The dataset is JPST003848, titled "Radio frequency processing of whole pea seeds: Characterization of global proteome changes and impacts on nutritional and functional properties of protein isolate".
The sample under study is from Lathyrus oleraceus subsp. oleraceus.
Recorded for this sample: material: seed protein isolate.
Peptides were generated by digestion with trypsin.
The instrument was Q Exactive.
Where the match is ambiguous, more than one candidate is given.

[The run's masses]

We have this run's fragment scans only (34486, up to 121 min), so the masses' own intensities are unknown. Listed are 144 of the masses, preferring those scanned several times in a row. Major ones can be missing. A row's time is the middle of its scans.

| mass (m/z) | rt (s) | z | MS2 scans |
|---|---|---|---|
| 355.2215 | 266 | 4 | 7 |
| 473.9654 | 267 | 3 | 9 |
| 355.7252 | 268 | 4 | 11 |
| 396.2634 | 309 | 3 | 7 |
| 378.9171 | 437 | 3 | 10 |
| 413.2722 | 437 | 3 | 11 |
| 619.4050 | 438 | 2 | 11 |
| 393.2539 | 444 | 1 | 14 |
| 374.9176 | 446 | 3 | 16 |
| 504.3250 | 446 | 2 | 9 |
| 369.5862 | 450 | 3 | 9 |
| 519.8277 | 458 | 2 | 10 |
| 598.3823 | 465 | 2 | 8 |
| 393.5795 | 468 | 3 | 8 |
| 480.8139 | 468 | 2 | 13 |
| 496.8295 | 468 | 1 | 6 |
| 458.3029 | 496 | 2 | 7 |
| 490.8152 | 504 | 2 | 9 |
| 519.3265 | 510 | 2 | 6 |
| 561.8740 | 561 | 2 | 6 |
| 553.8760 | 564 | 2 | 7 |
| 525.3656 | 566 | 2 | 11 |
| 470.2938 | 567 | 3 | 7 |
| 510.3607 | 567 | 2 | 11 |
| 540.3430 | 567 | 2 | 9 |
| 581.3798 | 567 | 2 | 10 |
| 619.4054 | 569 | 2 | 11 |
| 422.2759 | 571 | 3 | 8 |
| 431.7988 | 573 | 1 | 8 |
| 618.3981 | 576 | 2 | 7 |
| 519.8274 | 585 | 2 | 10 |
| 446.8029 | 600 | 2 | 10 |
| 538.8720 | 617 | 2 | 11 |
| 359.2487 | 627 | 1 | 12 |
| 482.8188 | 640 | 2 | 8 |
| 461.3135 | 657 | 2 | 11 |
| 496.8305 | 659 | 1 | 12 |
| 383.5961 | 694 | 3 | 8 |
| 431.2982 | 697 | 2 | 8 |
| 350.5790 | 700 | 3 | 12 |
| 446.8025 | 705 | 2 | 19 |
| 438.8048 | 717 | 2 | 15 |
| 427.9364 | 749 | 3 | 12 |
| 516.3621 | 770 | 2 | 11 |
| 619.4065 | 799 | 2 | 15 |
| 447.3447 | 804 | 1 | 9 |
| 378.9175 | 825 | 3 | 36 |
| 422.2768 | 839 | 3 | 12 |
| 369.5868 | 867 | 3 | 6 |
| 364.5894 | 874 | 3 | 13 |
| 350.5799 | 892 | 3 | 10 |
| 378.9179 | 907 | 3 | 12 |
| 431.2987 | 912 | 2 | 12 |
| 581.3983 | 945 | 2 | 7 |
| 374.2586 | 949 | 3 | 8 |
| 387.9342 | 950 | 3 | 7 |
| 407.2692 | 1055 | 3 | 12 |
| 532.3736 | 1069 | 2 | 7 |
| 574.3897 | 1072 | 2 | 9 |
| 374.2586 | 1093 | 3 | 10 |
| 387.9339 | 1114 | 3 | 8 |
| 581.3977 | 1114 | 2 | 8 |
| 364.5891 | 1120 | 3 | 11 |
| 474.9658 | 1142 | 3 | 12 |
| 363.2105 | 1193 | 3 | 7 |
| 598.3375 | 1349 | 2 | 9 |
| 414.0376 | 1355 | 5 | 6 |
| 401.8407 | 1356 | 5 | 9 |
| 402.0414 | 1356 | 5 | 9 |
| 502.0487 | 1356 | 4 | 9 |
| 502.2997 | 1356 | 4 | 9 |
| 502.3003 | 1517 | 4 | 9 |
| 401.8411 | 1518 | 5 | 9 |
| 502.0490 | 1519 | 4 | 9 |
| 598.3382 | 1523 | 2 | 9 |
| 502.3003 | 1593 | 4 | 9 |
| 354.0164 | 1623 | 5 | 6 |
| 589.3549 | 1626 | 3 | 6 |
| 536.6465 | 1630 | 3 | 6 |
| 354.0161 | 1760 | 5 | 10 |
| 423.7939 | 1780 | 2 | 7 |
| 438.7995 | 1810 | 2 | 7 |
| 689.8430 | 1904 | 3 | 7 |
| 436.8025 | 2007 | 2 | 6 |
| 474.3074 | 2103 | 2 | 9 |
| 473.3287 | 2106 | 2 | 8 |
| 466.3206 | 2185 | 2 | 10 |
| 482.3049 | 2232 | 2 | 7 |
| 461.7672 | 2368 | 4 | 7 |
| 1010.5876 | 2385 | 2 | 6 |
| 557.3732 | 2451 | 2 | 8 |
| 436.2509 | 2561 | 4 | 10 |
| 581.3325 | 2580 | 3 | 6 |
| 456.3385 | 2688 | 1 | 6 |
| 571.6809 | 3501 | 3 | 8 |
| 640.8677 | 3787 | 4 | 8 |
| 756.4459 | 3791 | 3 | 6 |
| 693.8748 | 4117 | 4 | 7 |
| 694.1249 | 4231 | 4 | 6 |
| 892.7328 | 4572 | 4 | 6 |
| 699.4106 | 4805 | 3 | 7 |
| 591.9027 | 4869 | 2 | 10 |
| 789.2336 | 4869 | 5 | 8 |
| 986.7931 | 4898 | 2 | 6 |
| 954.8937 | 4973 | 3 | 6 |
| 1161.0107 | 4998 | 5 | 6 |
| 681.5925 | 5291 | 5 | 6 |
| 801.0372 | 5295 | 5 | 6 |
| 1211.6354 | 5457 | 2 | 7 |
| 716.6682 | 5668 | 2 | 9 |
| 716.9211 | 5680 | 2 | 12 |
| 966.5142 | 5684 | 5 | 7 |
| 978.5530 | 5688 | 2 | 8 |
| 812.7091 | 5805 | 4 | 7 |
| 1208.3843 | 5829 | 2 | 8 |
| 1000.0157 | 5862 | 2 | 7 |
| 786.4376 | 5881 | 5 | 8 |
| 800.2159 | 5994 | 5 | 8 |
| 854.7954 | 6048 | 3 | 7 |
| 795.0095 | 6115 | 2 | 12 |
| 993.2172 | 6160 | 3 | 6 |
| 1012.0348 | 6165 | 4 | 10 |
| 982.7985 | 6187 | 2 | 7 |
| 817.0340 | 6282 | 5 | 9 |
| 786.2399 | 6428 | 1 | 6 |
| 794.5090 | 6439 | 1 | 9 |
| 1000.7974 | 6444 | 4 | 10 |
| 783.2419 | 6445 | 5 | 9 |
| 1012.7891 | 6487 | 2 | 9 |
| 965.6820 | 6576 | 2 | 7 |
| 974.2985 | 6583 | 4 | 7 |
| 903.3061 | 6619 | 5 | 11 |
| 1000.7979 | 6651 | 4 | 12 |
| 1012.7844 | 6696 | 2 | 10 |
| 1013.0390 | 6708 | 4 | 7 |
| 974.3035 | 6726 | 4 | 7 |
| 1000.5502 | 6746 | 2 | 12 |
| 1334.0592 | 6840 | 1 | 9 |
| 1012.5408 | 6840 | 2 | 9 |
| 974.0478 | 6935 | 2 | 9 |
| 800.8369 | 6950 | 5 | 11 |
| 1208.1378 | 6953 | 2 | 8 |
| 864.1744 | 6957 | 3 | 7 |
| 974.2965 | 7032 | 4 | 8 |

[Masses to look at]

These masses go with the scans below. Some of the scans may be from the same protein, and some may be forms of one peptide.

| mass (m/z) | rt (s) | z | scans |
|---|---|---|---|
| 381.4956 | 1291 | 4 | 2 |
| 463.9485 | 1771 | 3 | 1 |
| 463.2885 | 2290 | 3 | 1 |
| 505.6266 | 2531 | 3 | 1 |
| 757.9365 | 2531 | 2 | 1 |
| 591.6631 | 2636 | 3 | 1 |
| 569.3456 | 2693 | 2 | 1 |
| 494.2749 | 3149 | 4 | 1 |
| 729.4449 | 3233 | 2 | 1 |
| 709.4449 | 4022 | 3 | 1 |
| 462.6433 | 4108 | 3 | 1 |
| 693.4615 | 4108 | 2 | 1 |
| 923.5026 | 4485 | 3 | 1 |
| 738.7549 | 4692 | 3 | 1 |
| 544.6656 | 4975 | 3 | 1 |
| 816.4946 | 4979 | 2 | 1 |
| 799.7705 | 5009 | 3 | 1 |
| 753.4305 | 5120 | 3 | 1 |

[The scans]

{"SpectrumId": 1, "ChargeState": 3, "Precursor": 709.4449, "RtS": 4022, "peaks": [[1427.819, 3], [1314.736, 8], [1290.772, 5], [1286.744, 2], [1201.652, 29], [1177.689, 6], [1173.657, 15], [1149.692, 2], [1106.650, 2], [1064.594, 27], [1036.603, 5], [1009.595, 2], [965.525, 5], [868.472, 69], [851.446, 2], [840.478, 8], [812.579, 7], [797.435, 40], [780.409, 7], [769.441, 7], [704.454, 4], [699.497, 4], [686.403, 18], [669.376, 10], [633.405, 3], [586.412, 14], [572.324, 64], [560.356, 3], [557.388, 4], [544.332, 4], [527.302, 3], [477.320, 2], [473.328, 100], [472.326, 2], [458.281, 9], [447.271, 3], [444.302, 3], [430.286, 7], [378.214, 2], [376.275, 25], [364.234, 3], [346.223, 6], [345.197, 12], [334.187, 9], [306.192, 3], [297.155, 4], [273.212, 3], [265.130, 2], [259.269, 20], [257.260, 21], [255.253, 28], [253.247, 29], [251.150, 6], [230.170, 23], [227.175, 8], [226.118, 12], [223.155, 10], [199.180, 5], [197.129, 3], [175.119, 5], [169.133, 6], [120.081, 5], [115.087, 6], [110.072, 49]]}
Rank 1: [TMT6plex]-DINPQAPVHILIIPK[TMT6plex]
Match confidence: confident, 99%
Peaks accounted for: {"110.072": "immonium H", "169.133": "internal PV-CO", "197.129": "internal PV", "199.180": "internal IL-CO", "223.155": "internal HI-CO", "226.118": "internal PQ", "227.175": "internal IL", "230.170": "tag ion", "251.150": "internal HI", "297.155": "internal PQA", "334.187": "internal PVH", "345.197": "b1", "364.234": "internal HIL", "376.275": "y1", "430.286": "a2", "447.271": "internal PVHI", "458.281": "b2", "473.328": "y2", "477.320": "internal HILI", "544.332": "a3", "560.356": "internal PVHIL", "572.324": "b3", "586.412": "y3", "669.376": "b4", "699.497": "y4", "769.441": "a5", "780.409": "b5-NH3", "797.435": "b5", "812.579": "y5", "840.478": "a6", "851.446": "b6-NH3", "868.472": "b6", "965.525": "b7", "1036.603": "a8", "1064.594": "b8", "1173.657": "a9", "1201.652": "b9", "1286.744": "a10", "1314.736": "b10", "1427.819": "b11"}

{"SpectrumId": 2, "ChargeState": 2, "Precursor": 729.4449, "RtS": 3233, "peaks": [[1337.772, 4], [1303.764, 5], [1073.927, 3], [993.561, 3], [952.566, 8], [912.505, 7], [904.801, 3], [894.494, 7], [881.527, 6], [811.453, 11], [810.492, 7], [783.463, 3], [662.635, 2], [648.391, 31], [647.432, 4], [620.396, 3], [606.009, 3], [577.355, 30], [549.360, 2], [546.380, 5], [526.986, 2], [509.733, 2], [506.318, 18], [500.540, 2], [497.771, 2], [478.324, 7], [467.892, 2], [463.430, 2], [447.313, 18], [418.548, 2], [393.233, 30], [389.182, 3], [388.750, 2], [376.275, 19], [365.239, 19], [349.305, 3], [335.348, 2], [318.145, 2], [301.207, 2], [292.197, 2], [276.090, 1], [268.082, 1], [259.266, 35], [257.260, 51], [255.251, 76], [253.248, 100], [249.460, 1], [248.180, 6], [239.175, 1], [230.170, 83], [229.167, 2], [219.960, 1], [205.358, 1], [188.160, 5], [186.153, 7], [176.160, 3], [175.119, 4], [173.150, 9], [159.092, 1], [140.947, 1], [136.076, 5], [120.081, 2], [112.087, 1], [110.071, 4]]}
Rank 1: [TMT6plex]-YLAAYTVAK[TMT6plex]
Match confidence: confident, 99%
Peaks accounted for: {"136.076": "immonium Y", "230.170": "tag ion", "365.239": "a1", "376.275": "y1", "393.233": "b1", "447.313": "y2", "478.324": "a2", "506.318": "b2", "546.380": "y3", "549.360": "a3", "577.355": "b3", "620.396": "a4", "647.432": "y4", "648.391": "b4", "783.463": "a5", "810.492": "y5", "811.453": "b5", "881.527": "y6", "894.494": "b6-H2O", "912.505": "b6", "952.566": "y7", "993.561": "b7-H2O"}

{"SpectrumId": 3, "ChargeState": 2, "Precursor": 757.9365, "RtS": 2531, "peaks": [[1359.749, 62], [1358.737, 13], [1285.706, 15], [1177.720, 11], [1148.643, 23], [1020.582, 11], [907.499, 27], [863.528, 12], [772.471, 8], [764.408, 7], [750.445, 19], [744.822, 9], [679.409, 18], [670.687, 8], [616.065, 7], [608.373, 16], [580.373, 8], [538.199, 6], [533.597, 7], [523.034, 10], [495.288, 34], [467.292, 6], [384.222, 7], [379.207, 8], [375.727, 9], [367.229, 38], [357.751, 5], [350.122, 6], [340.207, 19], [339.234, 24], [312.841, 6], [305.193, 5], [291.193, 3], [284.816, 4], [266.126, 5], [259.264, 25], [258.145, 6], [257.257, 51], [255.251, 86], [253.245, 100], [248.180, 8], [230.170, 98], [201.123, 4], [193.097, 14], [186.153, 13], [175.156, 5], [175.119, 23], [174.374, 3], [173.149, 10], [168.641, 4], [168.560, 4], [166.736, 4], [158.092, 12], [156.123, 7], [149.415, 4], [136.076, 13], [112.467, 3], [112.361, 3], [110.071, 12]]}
Rank 1: [TMT6plex]-HQIAALGSLGYR
Match confidence: confident, 99%
Peaks accounted for: {"110.071": "immonium H", "136.076": "immonium Y", "158.092": "y1-NH3", "175.119": "y1", "230.170": "tag ion", "258.145": "internal LGS", "339.234": "a1", "367.229": "b1", "384.222": "internal QIAA", "467.292": "a2", "495.288": "b2", "580.373": "a3", "608.373": "b3", "679.409": "b4", "750.445": "b5", "863.528": "b6", "907.499": "y9", "1020.582": "y10", "1148.643": "y11"}

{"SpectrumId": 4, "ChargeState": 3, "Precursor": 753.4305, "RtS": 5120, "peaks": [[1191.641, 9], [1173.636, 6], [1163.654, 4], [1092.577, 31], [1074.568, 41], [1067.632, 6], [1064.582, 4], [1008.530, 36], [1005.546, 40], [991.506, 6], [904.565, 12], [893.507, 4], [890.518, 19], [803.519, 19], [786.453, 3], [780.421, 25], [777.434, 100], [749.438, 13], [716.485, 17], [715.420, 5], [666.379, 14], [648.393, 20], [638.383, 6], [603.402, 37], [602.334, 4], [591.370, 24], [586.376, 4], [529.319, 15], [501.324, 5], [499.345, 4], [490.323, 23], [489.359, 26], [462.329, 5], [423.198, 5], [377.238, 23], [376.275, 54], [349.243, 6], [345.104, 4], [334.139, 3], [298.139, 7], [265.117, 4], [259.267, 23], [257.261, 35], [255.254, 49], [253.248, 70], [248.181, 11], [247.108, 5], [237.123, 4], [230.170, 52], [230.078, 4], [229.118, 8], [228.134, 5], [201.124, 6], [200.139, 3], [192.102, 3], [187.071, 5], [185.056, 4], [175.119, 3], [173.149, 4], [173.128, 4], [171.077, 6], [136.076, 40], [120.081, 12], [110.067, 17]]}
Rank 1: [TMT6plex]-FITGELDSVYTSLNLK[TMT6plex]
Match confidence: confident, 99%
Peaks accounted for: {"120.081": "immonium F", "136.076": "immonium Y", "173.128": "internal SL-CO", "187.071": "internal GE", "200.139": "internal LN-CO", "201.124": "internal SL", "228.134": "internal LN", "229.118": "internal LD", "230.170": "tag ion", "237.123": "internal YT-CO", "247.108": "internal YT-H2O", "265.117": "internal YT", "349.243": "a1", "376.275": "y1", "377.238": "b1", "462.329": "a2", "489.359": "y2", "490.323": "b2", "586.376": "y3-NH3", "591.370": "b3", "603.402": "y3", "648.393": "b4", "716.485": "y4", "749.438": "a5", "777.434": "b5", "803.519": "y5", "890.518": "b6", "904.565": "y6", "1005.546": "b7", "1064.582": "a8", "1067.632": "y7", "1074.568": "b8-H2O", "1092.577": "b8", "1163.654": "a9", "1173.636": "b9-H2O", "1191.641": "b9"}

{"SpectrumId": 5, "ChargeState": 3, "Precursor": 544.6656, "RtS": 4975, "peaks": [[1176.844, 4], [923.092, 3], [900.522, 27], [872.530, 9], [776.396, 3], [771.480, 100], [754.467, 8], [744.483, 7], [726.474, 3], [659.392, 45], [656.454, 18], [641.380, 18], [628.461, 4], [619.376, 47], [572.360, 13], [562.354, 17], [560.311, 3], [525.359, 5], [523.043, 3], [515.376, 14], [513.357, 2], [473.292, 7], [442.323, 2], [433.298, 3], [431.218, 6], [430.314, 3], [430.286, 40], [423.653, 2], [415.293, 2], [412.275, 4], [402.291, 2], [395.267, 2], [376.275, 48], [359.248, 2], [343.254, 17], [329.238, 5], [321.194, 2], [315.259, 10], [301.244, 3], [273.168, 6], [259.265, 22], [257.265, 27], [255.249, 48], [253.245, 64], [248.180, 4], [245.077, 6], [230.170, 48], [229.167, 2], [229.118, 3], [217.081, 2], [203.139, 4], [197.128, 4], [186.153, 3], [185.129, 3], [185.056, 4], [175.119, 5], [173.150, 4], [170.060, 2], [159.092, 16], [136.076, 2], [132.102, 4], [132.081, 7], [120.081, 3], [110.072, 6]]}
Rank 1: [TMT6plex]-LSLLDEIGWK[TMT6plex]
Match confidence: confident, 99%
Peaks accounted for: {"159.092": "immonium W", "217.081": "internal DE-CO", "229.118": "internal LD", "230.170": "tag ion", "245.077": "internal DE", "273.168": "y2-NH3++", "315.259": "a1", "343.254": "b1", "359.248": "y1-NH3", "376.275": "y1", "402.291": "a2", "412.275": "b2-H2O", "430.286": "b2", "515.376": "a3", "525.359": "b3-H2O", "562.354": "y2", "619.376": "y3", "628.461": "a4", "656.454": "b4", "771.480": "b5", "872.530": "a6", "900.522": "b6"}

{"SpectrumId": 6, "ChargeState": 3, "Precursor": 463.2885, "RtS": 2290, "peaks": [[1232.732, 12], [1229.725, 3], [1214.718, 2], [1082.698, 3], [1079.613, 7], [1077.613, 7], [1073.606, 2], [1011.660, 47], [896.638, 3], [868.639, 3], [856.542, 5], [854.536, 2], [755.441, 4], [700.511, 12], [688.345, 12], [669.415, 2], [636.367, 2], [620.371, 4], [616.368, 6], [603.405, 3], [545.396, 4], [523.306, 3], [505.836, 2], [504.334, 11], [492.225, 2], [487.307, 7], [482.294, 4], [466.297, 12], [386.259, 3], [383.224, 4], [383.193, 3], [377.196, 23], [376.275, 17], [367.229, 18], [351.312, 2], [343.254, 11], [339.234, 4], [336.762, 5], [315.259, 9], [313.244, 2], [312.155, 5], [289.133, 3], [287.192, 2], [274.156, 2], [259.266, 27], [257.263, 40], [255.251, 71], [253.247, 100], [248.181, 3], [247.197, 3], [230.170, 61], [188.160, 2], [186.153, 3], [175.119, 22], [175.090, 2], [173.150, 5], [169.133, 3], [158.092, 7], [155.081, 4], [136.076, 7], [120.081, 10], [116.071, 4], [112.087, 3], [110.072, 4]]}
Rank 1: [TMT6plex]-IK[TMT6plex]PVDAMR
Match confidence: confident, 99%
Peaks accounted for: {"112.087": "immonium R-NH3", "158.092": "y1-NH3", "175.119": "y1", "230.170": "tag ion", "289.133": "y2-NH3", "312.155": "internal PVD", "315.259": "a1", "343.254": "b1", "377.196": "y3", "383.193": "internal PVDA", "492.225": "y4", "523.306": "y7++", "669.415": "internal K[TMT6plex]PVD", "688.345": "y6", "700.511": "b2", "868.639": "a4", "896.638": "b4", "1011.660": "b5", "1082.698": "b6"}

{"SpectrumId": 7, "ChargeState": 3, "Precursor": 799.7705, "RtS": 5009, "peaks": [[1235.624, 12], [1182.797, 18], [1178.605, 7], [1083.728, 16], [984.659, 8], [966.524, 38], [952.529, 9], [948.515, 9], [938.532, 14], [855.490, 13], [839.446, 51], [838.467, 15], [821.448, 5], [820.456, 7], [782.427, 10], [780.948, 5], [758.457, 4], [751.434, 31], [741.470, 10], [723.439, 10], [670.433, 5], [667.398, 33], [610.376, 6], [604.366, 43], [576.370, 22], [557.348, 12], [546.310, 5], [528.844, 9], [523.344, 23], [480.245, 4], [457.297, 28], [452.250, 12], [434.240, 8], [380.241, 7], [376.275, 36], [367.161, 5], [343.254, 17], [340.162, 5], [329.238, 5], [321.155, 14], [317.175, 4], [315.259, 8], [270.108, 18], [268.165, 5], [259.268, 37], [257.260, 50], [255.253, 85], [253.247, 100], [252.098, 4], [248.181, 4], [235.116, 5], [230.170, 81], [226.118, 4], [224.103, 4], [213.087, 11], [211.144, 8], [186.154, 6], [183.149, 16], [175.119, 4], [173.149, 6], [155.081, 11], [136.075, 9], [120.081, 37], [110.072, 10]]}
Rank 1: [TMT6plex]-LNFFSQPDGPLIGN[Deamidated]GSFK[TMT6plex]
Match confidence: confident, 99%
Peaks accounted for: {"120.081": "immonium F", "230.170": "tag ion", "268.165": "internal GPL", "270.108": "internal PDG", "315.259": "a1", "343.254": "b1", "367.161": "internal PDGP", "376.275": "y1", "457.297": "b2", "480.245": "internal PDGPL", "523.344": "y2", "576.370": "a3", "604.366": "b3", "610.376": "y3", "667.398": "y4", "723.439": "a4", "751.434": "b4", "782.427": "y5", "820.456": "b5-H2O", "838.467": "b5", "839.446": "y6", "938.532": "a6", "948.515": "b6-H2O", "952.529": "y7", "966.524": "b6", "1178.605": "b8", "1235.624": "b9"}

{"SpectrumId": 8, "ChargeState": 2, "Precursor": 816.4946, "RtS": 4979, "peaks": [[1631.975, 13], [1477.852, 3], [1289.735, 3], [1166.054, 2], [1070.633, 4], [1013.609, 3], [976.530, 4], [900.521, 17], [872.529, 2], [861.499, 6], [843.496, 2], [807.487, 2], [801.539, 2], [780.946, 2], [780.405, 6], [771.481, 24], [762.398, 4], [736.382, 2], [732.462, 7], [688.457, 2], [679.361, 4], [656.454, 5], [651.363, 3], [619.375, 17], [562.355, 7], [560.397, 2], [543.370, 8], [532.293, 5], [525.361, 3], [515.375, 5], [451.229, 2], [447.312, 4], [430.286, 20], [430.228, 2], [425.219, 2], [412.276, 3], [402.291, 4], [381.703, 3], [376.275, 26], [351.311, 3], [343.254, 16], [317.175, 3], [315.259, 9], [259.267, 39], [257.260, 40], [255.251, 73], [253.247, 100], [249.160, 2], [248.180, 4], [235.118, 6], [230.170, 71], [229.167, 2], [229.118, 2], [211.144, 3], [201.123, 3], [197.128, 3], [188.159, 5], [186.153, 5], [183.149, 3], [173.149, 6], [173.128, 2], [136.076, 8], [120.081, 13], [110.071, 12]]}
The same neutral mass as scan 5, at another charge and at about the same time. Recurring here: that scan's b1, b2, b4, b5, b6, y1, y2 and y3.
Rank 1: [TMT6plex]-LSLLDEIGWK[TMT6plex]
Match confidence: confident, 99%
Peaks accounted for: {"230.170": "tag ion", "315.259": "a1", "343.254": "b1", "376.275": "y1", "402.291": "a2", "412.276": "b2-H2O", "430.286": "b2", "515.375": "a3", "525.361": "b3-H2O", "543.370": "b3", "562.355": "y2", "619.375": "y3", "656.454": "b4", "732.462": "y4", "771.481": "b5", "807.487": "p-H2O++", "843.496": "y5-H2O", "861.499": "y5", "872.529": "a6", "900.521": "b6", "976.530": "y6", "1013.609": "b7", "1070.633": "b8", "1289.735": "y9", "1631.975": "p"}

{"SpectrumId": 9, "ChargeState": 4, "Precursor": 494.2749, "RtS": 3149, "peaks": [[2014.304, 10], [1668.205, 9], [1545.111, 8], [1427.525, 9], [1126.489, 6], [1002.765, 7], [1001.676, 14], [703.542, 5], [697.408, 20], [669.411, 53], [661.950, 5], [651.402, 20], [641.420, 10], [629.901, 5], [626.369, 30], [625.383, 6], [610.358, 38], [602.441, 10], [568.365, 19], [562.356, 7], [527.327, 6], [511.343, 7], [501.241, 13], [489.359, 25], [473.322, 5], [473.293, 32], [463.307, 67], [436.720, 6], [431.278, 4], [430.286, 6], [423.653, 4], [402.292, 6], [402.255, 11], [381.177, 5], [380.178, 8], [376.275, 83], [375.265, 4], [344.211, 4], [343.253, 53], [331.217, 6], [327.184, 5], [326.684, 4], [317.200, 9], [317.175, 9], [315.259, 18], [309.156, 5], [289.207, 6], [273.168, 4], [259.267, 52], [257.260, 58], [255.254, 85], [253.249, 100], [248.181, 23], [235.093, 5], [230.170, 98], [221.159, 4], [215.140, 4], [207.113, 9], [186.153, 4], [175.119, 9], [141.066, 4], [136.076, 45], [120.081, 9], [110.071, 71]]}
Rank 1: [+229.1629]-TAAHC[+45.9877]IEYAHLIK[+229.1629]
Match confidence: probable, 90%
Peaks accounted for: {"110.071": "immonium H", "136.076": "immonium Y", "230.170": "tag ion", "331.217": "b1", "376.275": "y1", "380.178": "b5++", "402.255": "b2", "436.720": "b6++", "473.293": "b3", "489.359": "y2", "501.241": "b7++", "602.441": "y3", "610.358": "b4"}

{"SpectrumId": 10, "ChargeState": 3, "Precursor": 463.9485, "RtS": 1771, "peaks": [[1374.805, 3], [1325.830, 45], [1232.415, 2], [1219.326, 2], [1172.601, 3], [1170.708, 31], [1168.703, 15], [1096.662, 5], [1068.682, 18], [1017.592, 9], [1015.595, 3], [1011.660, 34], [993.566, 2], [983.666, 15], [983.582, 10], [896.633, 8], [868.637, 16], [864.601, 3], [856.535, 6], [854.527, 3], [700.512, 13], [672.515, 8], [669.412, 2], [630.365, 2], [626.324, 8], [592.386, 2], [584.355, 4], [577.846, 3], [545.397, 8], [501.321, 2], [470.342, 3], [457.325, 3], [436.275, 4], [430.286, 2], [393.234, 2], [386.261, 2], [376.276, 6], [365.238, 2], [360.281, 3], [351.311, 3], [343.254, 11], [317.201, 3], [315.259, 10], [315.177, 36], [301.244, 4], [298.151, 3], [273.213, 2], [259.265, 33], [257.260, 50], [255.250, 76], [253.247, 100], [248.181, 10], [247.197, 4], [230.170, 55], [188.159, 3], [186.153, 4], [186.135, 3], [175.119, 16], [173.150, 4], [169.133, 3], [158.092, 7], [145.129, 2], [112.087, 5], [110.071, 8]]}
Rank 1: [TMT6plex]-IK[TMT6plex]PVDGM[Oxidation]R
Match confidence: confident, 98%
Peaks accounted for: {"112.087": "immonium R-NH3", "158.092": "y1-NH3", "175.119": "y1", "230.170": "tag ion", "315.177": "y3-CH4SO", "315.259": "a1", "343.254": "b1", "626.324": "y6-CH4SO", "672.515": "a2", "700.512": "b2", "868.637": "a4", "896.633": "b4", "983.582": "y7-CH4SO", "983.666": "a5", "1011.660": "b5", "1068.682": "b6"}

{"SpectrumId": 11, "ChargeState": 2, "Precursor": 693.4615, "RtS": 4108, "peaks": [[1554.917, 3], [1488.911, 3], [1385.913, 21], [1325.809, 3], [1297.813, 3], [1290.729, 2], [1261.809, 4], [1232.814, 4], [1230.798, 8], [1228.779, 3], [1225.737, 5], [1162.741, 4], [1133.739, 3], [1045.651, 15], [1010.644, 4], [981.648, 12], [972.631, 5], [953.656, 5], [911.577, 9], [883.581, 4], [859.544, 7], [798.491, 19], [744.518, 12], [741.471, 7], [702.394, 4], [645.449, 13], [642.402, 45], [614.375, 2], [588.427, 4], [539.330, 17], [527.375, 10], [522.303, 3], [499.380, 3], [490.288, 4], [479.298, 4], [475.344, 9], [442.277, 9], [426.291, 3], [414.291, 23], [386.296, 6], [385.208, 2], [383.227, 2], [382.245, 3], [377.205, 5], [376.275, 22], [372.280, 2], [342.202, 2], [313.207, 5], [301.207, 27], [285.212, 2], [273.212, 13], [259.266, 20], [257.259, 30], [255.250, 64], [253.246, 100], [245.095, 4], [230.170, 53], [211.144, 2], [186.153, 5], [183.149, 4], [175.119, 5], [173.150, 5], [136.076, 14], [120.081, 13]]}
Rank 1: [TMT6plex]-ALLDVGLVK[TMT6plex]
Match confidence: confident, 99%
Peaks accounted for: {"230.170": "tag ion", "273.212": "a1", "301.207": "b1", "342.202": "internal LLD", "376.275": "y1", "385.208": "internal LDVG", "386.296": "a2", "414.291": "b2", "475.344": "y2", "499.380": "a3", "527.375": "b3", "588.427": "y3", "642.402": "b4", "645.449": "y4", "741.471": "b5", "744.518": "y5", "798.491": "b6", "859.544": "y6", "883.581": "a7", "911.577": "b7", "972.631": "y7", "1010.644": "b8", "1385.913": "p"}

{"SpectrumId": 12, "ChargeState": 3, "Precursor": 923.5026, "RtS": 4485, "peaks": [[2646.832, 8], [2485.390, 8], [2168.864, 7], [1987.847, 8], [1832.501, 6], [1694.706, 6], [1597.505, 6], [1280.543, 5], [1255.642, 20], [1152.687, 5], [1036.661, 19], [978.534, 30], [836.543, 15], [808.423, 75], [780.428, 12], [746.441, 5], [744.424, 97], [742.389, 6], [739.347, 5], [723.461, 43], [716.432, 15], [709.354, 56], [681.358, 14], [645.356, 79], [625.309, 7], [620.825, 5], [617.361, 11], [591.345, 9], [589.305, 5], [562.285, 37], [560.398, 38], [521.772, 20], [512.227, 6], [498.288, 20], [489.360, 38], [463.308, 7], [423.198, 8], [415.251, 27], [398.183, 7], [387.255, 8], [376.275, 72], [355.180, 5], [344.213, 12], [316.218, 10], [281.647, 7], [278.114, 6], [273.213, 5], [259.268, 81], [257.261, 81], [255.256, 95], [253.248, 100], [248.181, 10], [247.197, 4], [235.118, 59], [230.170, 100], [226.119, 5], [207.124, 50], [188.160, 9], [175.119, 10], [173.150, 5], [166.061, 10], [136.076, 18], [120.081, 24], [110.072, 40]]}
Rank 1: unidentified

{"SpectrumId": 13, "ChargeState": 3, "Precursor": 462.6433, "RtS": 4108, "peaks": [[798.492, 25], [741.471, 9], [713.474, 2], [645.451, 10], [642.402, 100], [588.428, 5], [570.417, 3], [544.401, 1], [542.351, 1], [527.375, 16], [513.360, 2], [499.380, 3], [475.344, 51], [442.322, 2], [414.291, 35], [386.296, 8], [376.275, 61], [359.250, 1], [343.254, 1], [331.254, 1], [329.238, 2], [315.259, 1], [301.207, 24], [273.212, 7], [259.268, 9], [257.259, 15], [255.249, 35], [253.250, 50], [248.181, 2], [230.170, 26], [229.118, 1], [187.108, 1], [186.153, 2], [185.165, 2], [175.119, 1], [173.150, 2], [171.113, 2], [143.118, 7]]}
The same neutral mass as scan 11, at another charge and at about the same time. Shared peaks include scan 11's b3, b4, b5, b6, y1, y2, y3 and y4.
Rank 1: [TMT6plex]-ALLDVGLVK[TMT6plex]
Match confidence: confident, 99%
Peaks accounted for: {"143.118": "internal GL-CO", "171.113": "internal GL", "229.118": "internal LD", "230.170": "tag ion", "273.212": "a1", "301.207": "b1", "359.250": "y1-NH3", "376.275": "y1", "386.296": "a2", "414.291": "b2", "475.344": "y2", "499.380": "a3", "527.375": "b3", "570.417": "y3-H2O", "588.428": "y3", "642.402": "b4", "645.451": "y4", "713.474": "a5", "741.471": "b5", "798.492": "b6"}

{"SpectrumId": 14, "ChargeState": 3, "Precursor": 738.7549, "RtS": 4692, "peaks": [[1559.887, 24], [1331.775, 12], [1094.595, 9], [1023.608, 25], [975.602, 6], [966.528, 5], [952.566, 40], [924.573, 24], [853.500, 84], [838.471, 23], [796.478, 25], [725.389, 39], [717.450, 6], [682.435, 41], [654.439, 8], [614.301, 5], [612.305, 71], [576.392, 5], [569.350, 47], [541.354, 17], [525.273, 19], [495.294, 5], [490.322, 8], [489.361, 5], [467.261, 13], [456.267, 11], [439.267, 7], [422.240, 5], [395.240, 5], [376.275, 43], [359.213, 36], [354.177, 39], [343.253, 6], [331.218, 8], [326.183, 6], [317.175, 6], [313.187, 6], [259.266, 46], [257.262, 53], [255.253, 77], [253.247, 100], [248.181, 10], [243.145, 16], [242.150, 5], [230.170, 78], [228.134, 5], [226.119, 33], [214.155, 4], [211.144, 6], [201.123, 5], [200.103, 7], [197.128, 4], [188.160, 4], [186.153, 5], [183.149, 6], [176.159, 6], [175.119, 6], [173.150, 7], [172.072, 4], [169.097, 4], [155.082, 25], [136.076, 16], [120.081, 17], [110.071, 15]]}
Rank 1: [+229.1629]-EPLLNGVAPGAQLISC[+45.9877]K[+229.1629]
Match confidence: probable, 90%
Peaks accounted for: {"155.082": "internal PG", "169.097": "internal AP", "172.072": "internal NG", "183.149": "internal PL-CO", "200.103": "internal AQ", "201.123": "internal IS", "211.144": "internal PL", "214.155": "internal QL-CO", "226.119": "internal APG", "228.134": "internal LN", "230.170": "tag ion", "242.150": "internal QL", "313.187": "internal AQL", "331.218": "a1", "354.177": "internal PGAQ", "359.213": "b1", "376.275": "y1", "456.267": "b2", "467.261": "internal PGAQL", "495.294": "internal PLLNG", "525.273": "y2", "541.354": "a3", "569.350": "b3", "612.305": "y3", "654.439": "a4", "682.435": "b4", "725.389": "y4", "796.478": "b5", "838.471": "y5", "853.500": "b6", "924.573": "a7", "952.566": "b7", "966.528": "y6", "1023.608": "b8", "1094.595": "y8"}

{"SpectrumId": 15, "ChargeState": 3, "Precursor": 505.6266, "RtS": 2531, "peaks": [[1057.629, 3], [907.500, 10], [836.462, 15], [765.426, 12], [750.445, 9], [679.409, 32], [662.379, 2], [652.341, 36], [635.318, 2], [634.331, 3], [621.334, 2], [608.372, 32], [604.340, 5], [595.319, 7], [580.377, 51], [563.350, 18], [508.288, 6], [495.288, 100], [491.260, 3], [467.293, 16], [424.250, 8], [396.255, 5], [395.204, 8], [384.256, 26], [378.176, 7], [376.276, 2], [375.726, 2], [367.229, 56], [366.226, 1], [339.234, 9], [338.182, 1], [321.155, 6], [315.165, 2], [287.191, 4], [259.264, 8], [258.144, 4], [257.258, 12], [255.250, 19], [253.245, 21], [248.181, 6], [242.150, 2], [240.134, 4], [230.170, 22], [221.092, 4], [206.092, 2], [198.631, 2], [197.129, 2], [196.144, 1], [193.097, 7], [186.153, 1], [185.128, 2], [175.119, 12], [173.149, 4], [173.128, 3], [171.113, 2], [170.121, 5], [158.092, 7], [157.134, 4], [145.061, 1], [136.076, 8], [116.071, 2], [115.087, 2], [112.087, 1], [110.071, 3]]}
The same neutral mass as scan 3, in a different charge state and at about the same time. The peaks in common include that scan's b1, b2, b3, b4, b5, y1 and y9.
Rank 1: [TMT6plex]-HQIAALGSLGYR
Match confidence: confident, 99%
Peaks accounted for: {"110.071": "immonium H", "112.087": "immonium R-NH3", "136.076": "immonium Y", "145.061": "internal GS", "157.134": "internal IA-CO", "158.092": "y1-NH3", "171.113": "internal LG", "175.119": "y1", "185.128": "internal IA", "193.097": "internal GY-CO", "221.092": "internal GY", "230.170": "tag ion", "240.134": "internal LGS-H2O", "242.150": "internal QI", "258.144": "internal LGS", "315.165": "internal GSLG", "321.155": "y2-NH3", "338.182": "y2", "339.234": "a1", "367.229": "b1", "375.726": "b5++", "378.176": "y3-NH3", "395.204": "y3", "467.293": "a2", "491.260": "y4-NH3", "495.288": "b2", "508.288": "y4", "580.377": "a3", "595.319": "y5", "608.372": "b3", "634.331": "y6-H2O", "635.318": "y6-NH3", "652.341": "y6", "662.379": "b4-NH3", "679.409": "b4", "750.445": "b5", "765.426": "y7", "836.462": "y8", "907.500": "y9"}

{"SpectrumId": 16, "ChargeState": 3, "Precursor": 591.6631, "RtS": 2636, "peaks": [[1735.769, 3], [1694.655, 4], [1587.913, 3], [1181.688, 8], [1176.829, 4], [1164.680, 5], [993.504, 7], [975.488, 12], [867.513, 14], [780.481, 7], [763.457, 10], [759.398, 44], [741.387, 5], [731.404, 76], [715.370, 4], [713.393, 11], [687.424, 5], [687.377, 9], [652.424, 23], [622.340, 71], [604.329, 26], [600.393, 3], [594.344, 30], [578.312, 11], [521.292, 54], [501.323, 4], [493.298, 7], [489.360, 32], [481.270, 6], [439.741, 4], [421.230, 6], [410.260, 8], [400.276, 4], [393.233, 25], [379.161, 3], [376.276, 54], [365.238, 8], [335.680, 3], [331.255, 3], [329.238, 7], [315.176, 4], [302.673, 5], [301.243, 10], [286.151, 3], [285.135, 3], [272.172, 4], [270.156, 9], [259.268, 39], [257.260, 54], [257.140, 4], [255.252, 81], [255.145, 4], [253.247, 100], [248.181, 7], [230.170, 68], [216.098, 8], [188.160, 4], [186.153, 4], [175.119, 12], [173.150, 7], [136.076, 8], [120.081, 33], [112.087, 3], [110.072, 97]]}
Rank 1: [TMT6plex]-YQTHFSQYIK[TMT6plex]
Match confidence: confident, 99%
Peaks accounted for: {"110.072": "immonium H", "120.081": "immonium F", "136.076": "immonium Y", "216.098": "internal SQ", "230.170": "tag ion", "257.140": "internal HF-CO", "285.135": "internal HF", "365.238": "a1", "376.276": "y1", "379.161": "internal SQY", "393.233": "b1", "489.360": "y2", "493.298": "a2", "521.292": "b2", "594.344": "a3", "604.329": "b3-H2O", "622.340": "b3", "652.424": "y3", "731.404": "a4", "741.387": "b4-H2O", "759.398": "b4", "763.457": "y4-NH3", "780.481": "y4", "867.513": "y5", "975.488": "b6-H2O", "993.504": "b6"}

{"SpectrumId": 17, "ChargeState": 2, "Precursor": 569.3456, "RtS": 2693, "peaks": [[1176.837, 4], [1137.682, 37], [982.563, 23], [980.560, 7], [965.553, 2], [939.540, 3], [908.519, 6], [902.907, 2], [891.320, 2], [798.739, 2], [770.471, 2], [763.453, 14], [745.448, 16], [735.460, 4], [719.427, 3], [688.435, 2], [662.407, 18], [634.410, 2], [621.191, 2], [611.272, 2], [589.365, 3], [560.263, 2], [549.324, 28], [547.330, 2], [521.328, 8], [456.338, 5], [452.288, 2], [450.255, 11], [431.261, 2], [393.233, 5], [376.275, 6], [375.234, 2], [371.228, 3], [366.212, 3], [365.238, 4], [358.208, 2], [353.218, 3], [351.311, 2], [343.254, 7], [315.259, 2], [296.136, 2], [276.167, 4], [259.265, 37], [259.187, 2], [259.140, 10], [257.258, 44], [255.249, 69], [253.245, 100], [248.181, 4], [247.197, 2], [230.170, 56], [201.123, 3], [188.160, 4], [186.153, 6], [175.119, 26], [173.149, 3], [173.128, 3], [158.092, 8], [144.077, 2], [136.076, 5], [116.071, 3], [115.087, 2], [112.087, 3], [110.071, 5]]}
Rank 1: [TMT6plex]-YGVLTVTR
Match confidence: confident, 99%
Peaks accounted for: {"112.087": "immonium R-NH3", "136.076": "immonium Y", "158.092": "y1-NH3", "175.119": "y1", "230.170": "tag ion", "259.140": "y2-NH3", "276.167": "y2", "358.208": "y3-NH3", "365.238": "a1", "371.228": "internal GVLT", "375.234": "y3", "393.233": "b1", "450.255": "b2", "521.328": "a3", "549.324": "b3", "589.365": "y5", "634.410": "a4", "662.407": "b4", "688.435": "y6", "735.460": "a5", "763.453": "b5", "1137.682": "p"}

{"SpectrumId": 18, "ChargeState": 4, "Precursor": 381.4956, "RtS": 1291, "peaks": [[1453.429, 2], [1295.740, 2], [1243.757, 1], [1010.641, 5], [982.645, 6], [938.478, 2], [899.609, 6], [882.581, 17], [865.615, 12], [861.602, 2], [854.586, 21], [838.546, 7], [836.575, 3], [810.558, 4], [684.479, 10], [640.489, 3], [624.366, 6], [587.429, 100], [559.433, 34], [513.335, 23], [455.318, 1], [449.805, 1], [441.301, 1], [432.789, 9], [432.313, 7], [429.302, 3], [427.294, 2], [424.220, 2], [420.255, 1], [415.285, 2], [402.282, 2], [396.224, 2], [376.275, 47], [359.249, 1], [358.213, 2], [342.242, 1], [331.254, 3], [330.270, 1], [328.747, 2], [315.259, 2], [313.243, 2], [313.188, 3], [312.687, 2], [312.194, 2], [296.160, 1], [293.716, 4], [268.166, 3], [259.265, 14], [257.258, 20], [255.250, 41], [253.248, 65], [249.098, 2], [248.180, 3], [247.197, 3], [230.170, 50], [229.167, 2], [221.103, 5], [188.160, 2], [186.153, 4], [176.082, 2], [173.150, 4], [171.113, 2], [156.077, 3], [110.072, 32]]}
Rank 1: [TMT6plex]-K[TMT6plex]PPTQHK[TMT6plex]
Match confidence: likely, 70%
Peaks accounted for: {"110.072": "immonium H", "230.170": "tag ion", "296.160": "internal PPT", "312.687": "y3-NH3++", "359.249": "y1-NH3", "376.275": "y1", "420.255": "y5++", "424.220": "internal PPTQ", "432.789": "b4-H2O++", "513.335": "y2", "559.433": "a1", "587.429": "b1", "624.366": "y3-NH3", "684.479": "b2", "854.586": "a4", "882.581": "b4", "982.645": "a5", "1010.641": "b5"}

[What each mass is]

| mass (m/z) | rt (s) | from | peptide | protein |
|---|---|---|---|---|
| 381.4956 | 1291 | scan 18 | [TMT6plex]-K[TMT6plex]PPTQHK[TMT6plex] (uncertain) | 60S ribosomal protein L5 (A0A9D5AU47), if the peptide is right |
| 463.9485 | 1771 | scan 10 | [TMT6plex]-IK[TMT6plex]PVDGM[Oxidation]R | a variant or close relative of soluble epoxide hydrolase (A0A9D4XSR8) |
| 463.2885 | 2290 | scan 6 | [TMT6plex]-IK[TMT6plex]PVDAMR | soluble epoxide hydrolase (A0A9D4XSR8) |
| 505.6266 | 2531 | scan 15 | [TMT6plex]-HQIAALGSLGYR | soluble epoxide hydrolase (A0A9D4XSR8) |
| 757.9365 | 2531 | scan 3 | [TMT6plex]-HQIAALGSLGYR | soluble epoxide hydrolase (A0A9D4XSR8) |
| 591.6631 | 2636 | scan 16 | [TMT6plex]-YQTHFSQYIK[TMT6plex] | a variant or close relative of 60S ribosomal protein L5 (A0A9D5AU47) |
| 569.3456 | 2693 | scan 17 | [TMT6plex]-YGVLTVTR | tripeptidyl-peptidase II (A0A9D5BIU3) |
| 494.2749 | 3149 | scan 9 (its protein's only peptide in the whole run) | [+229.1629]-TAAHC[+45.9877]IEYAHLIK[+229.1629] | NEDD8-activating enzyme E1 catalytic subunit (A0A9D4X836) (rests on one peptide) |
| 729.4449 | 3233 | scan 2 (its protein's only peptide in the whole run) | [TMT6plex]-YLAAYTVAK[TMT6plex] | (+)-neomenthol dehydrogenase-like (A0A9D5AWV4) (rests on one peptide) |
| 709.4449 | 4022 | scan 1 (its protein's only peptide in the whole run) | [TMT6plex]-DINPQAPVHILIIPK[TMT6plex] | Histidine triad nucleotide-binding protein 1 (A0A9D5GW15) (rests on one peptide) |
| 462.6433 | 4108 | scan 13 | [TMT6plex]-ALLDVGLVK[TMT6plex] | 60S ribosomal protein L5 (A0A9D5AU47) |
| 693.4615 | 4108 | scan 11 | [TMT6plex]-ALLDVGLVK[TMT6plex] | 60S ribosomal protein L5 (A0A9D5AU47) |
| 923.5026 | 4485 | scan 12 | not assigned | - |
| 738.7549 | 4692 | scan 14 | [+229.1629]-EPLLNGVAPGAQLISC[+45.9877]K[+229.1629] | tripeptidyl-peptidase II (A0A9D5BIU3) |
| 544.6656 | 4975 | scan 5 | [TMT6plex]-LSLLDEIGWK[TMT6plex] | tripeptidyl-peptidase II (A0A9D5BIU3) |
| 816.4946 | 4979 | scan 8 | [TMT6plex]-LSLLDEIGWK[TMT6plex] | tripeptidyl-peptidase II (A0A9D5BIU3) |
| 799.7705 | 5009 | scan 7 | [TMT6plex]-LNFFSQPDGPLIGN[Deamidated]GSFK[TMT6plex] | tripeptidyl-peptidase II (A0A9D5BIU3) |
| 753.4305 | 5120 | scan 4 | [TMT6plex]-FITGELDSVYTSLNLK[TMT6plex] | a variant or close relative of soluble epoxide hydrolase (A0A9D4XSR8) |

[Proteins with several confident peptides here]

- Scans 3, 4, 6, 10 and 15: 4 peptides of soluble epoxide hydrolase (KIW84_030575, A0A9D4XSR8) or of its close relatives.
- Scans 5, 7, 8, 14 and 17: 4 peptides of tripeptidyl-peptidase II (KIW84_012936, A0A9D5BIU3). These scans cover residues 334-350, 988-1005, 1267-1274 and 1308-1317 of its 1338 residues.
- Scans 11, 13 and 16: 2 peptides of 60S ribosomal protein L5 (KIW84_045387, A0A9D5AU47) or of its close relatives. Scan 18 may belong here too.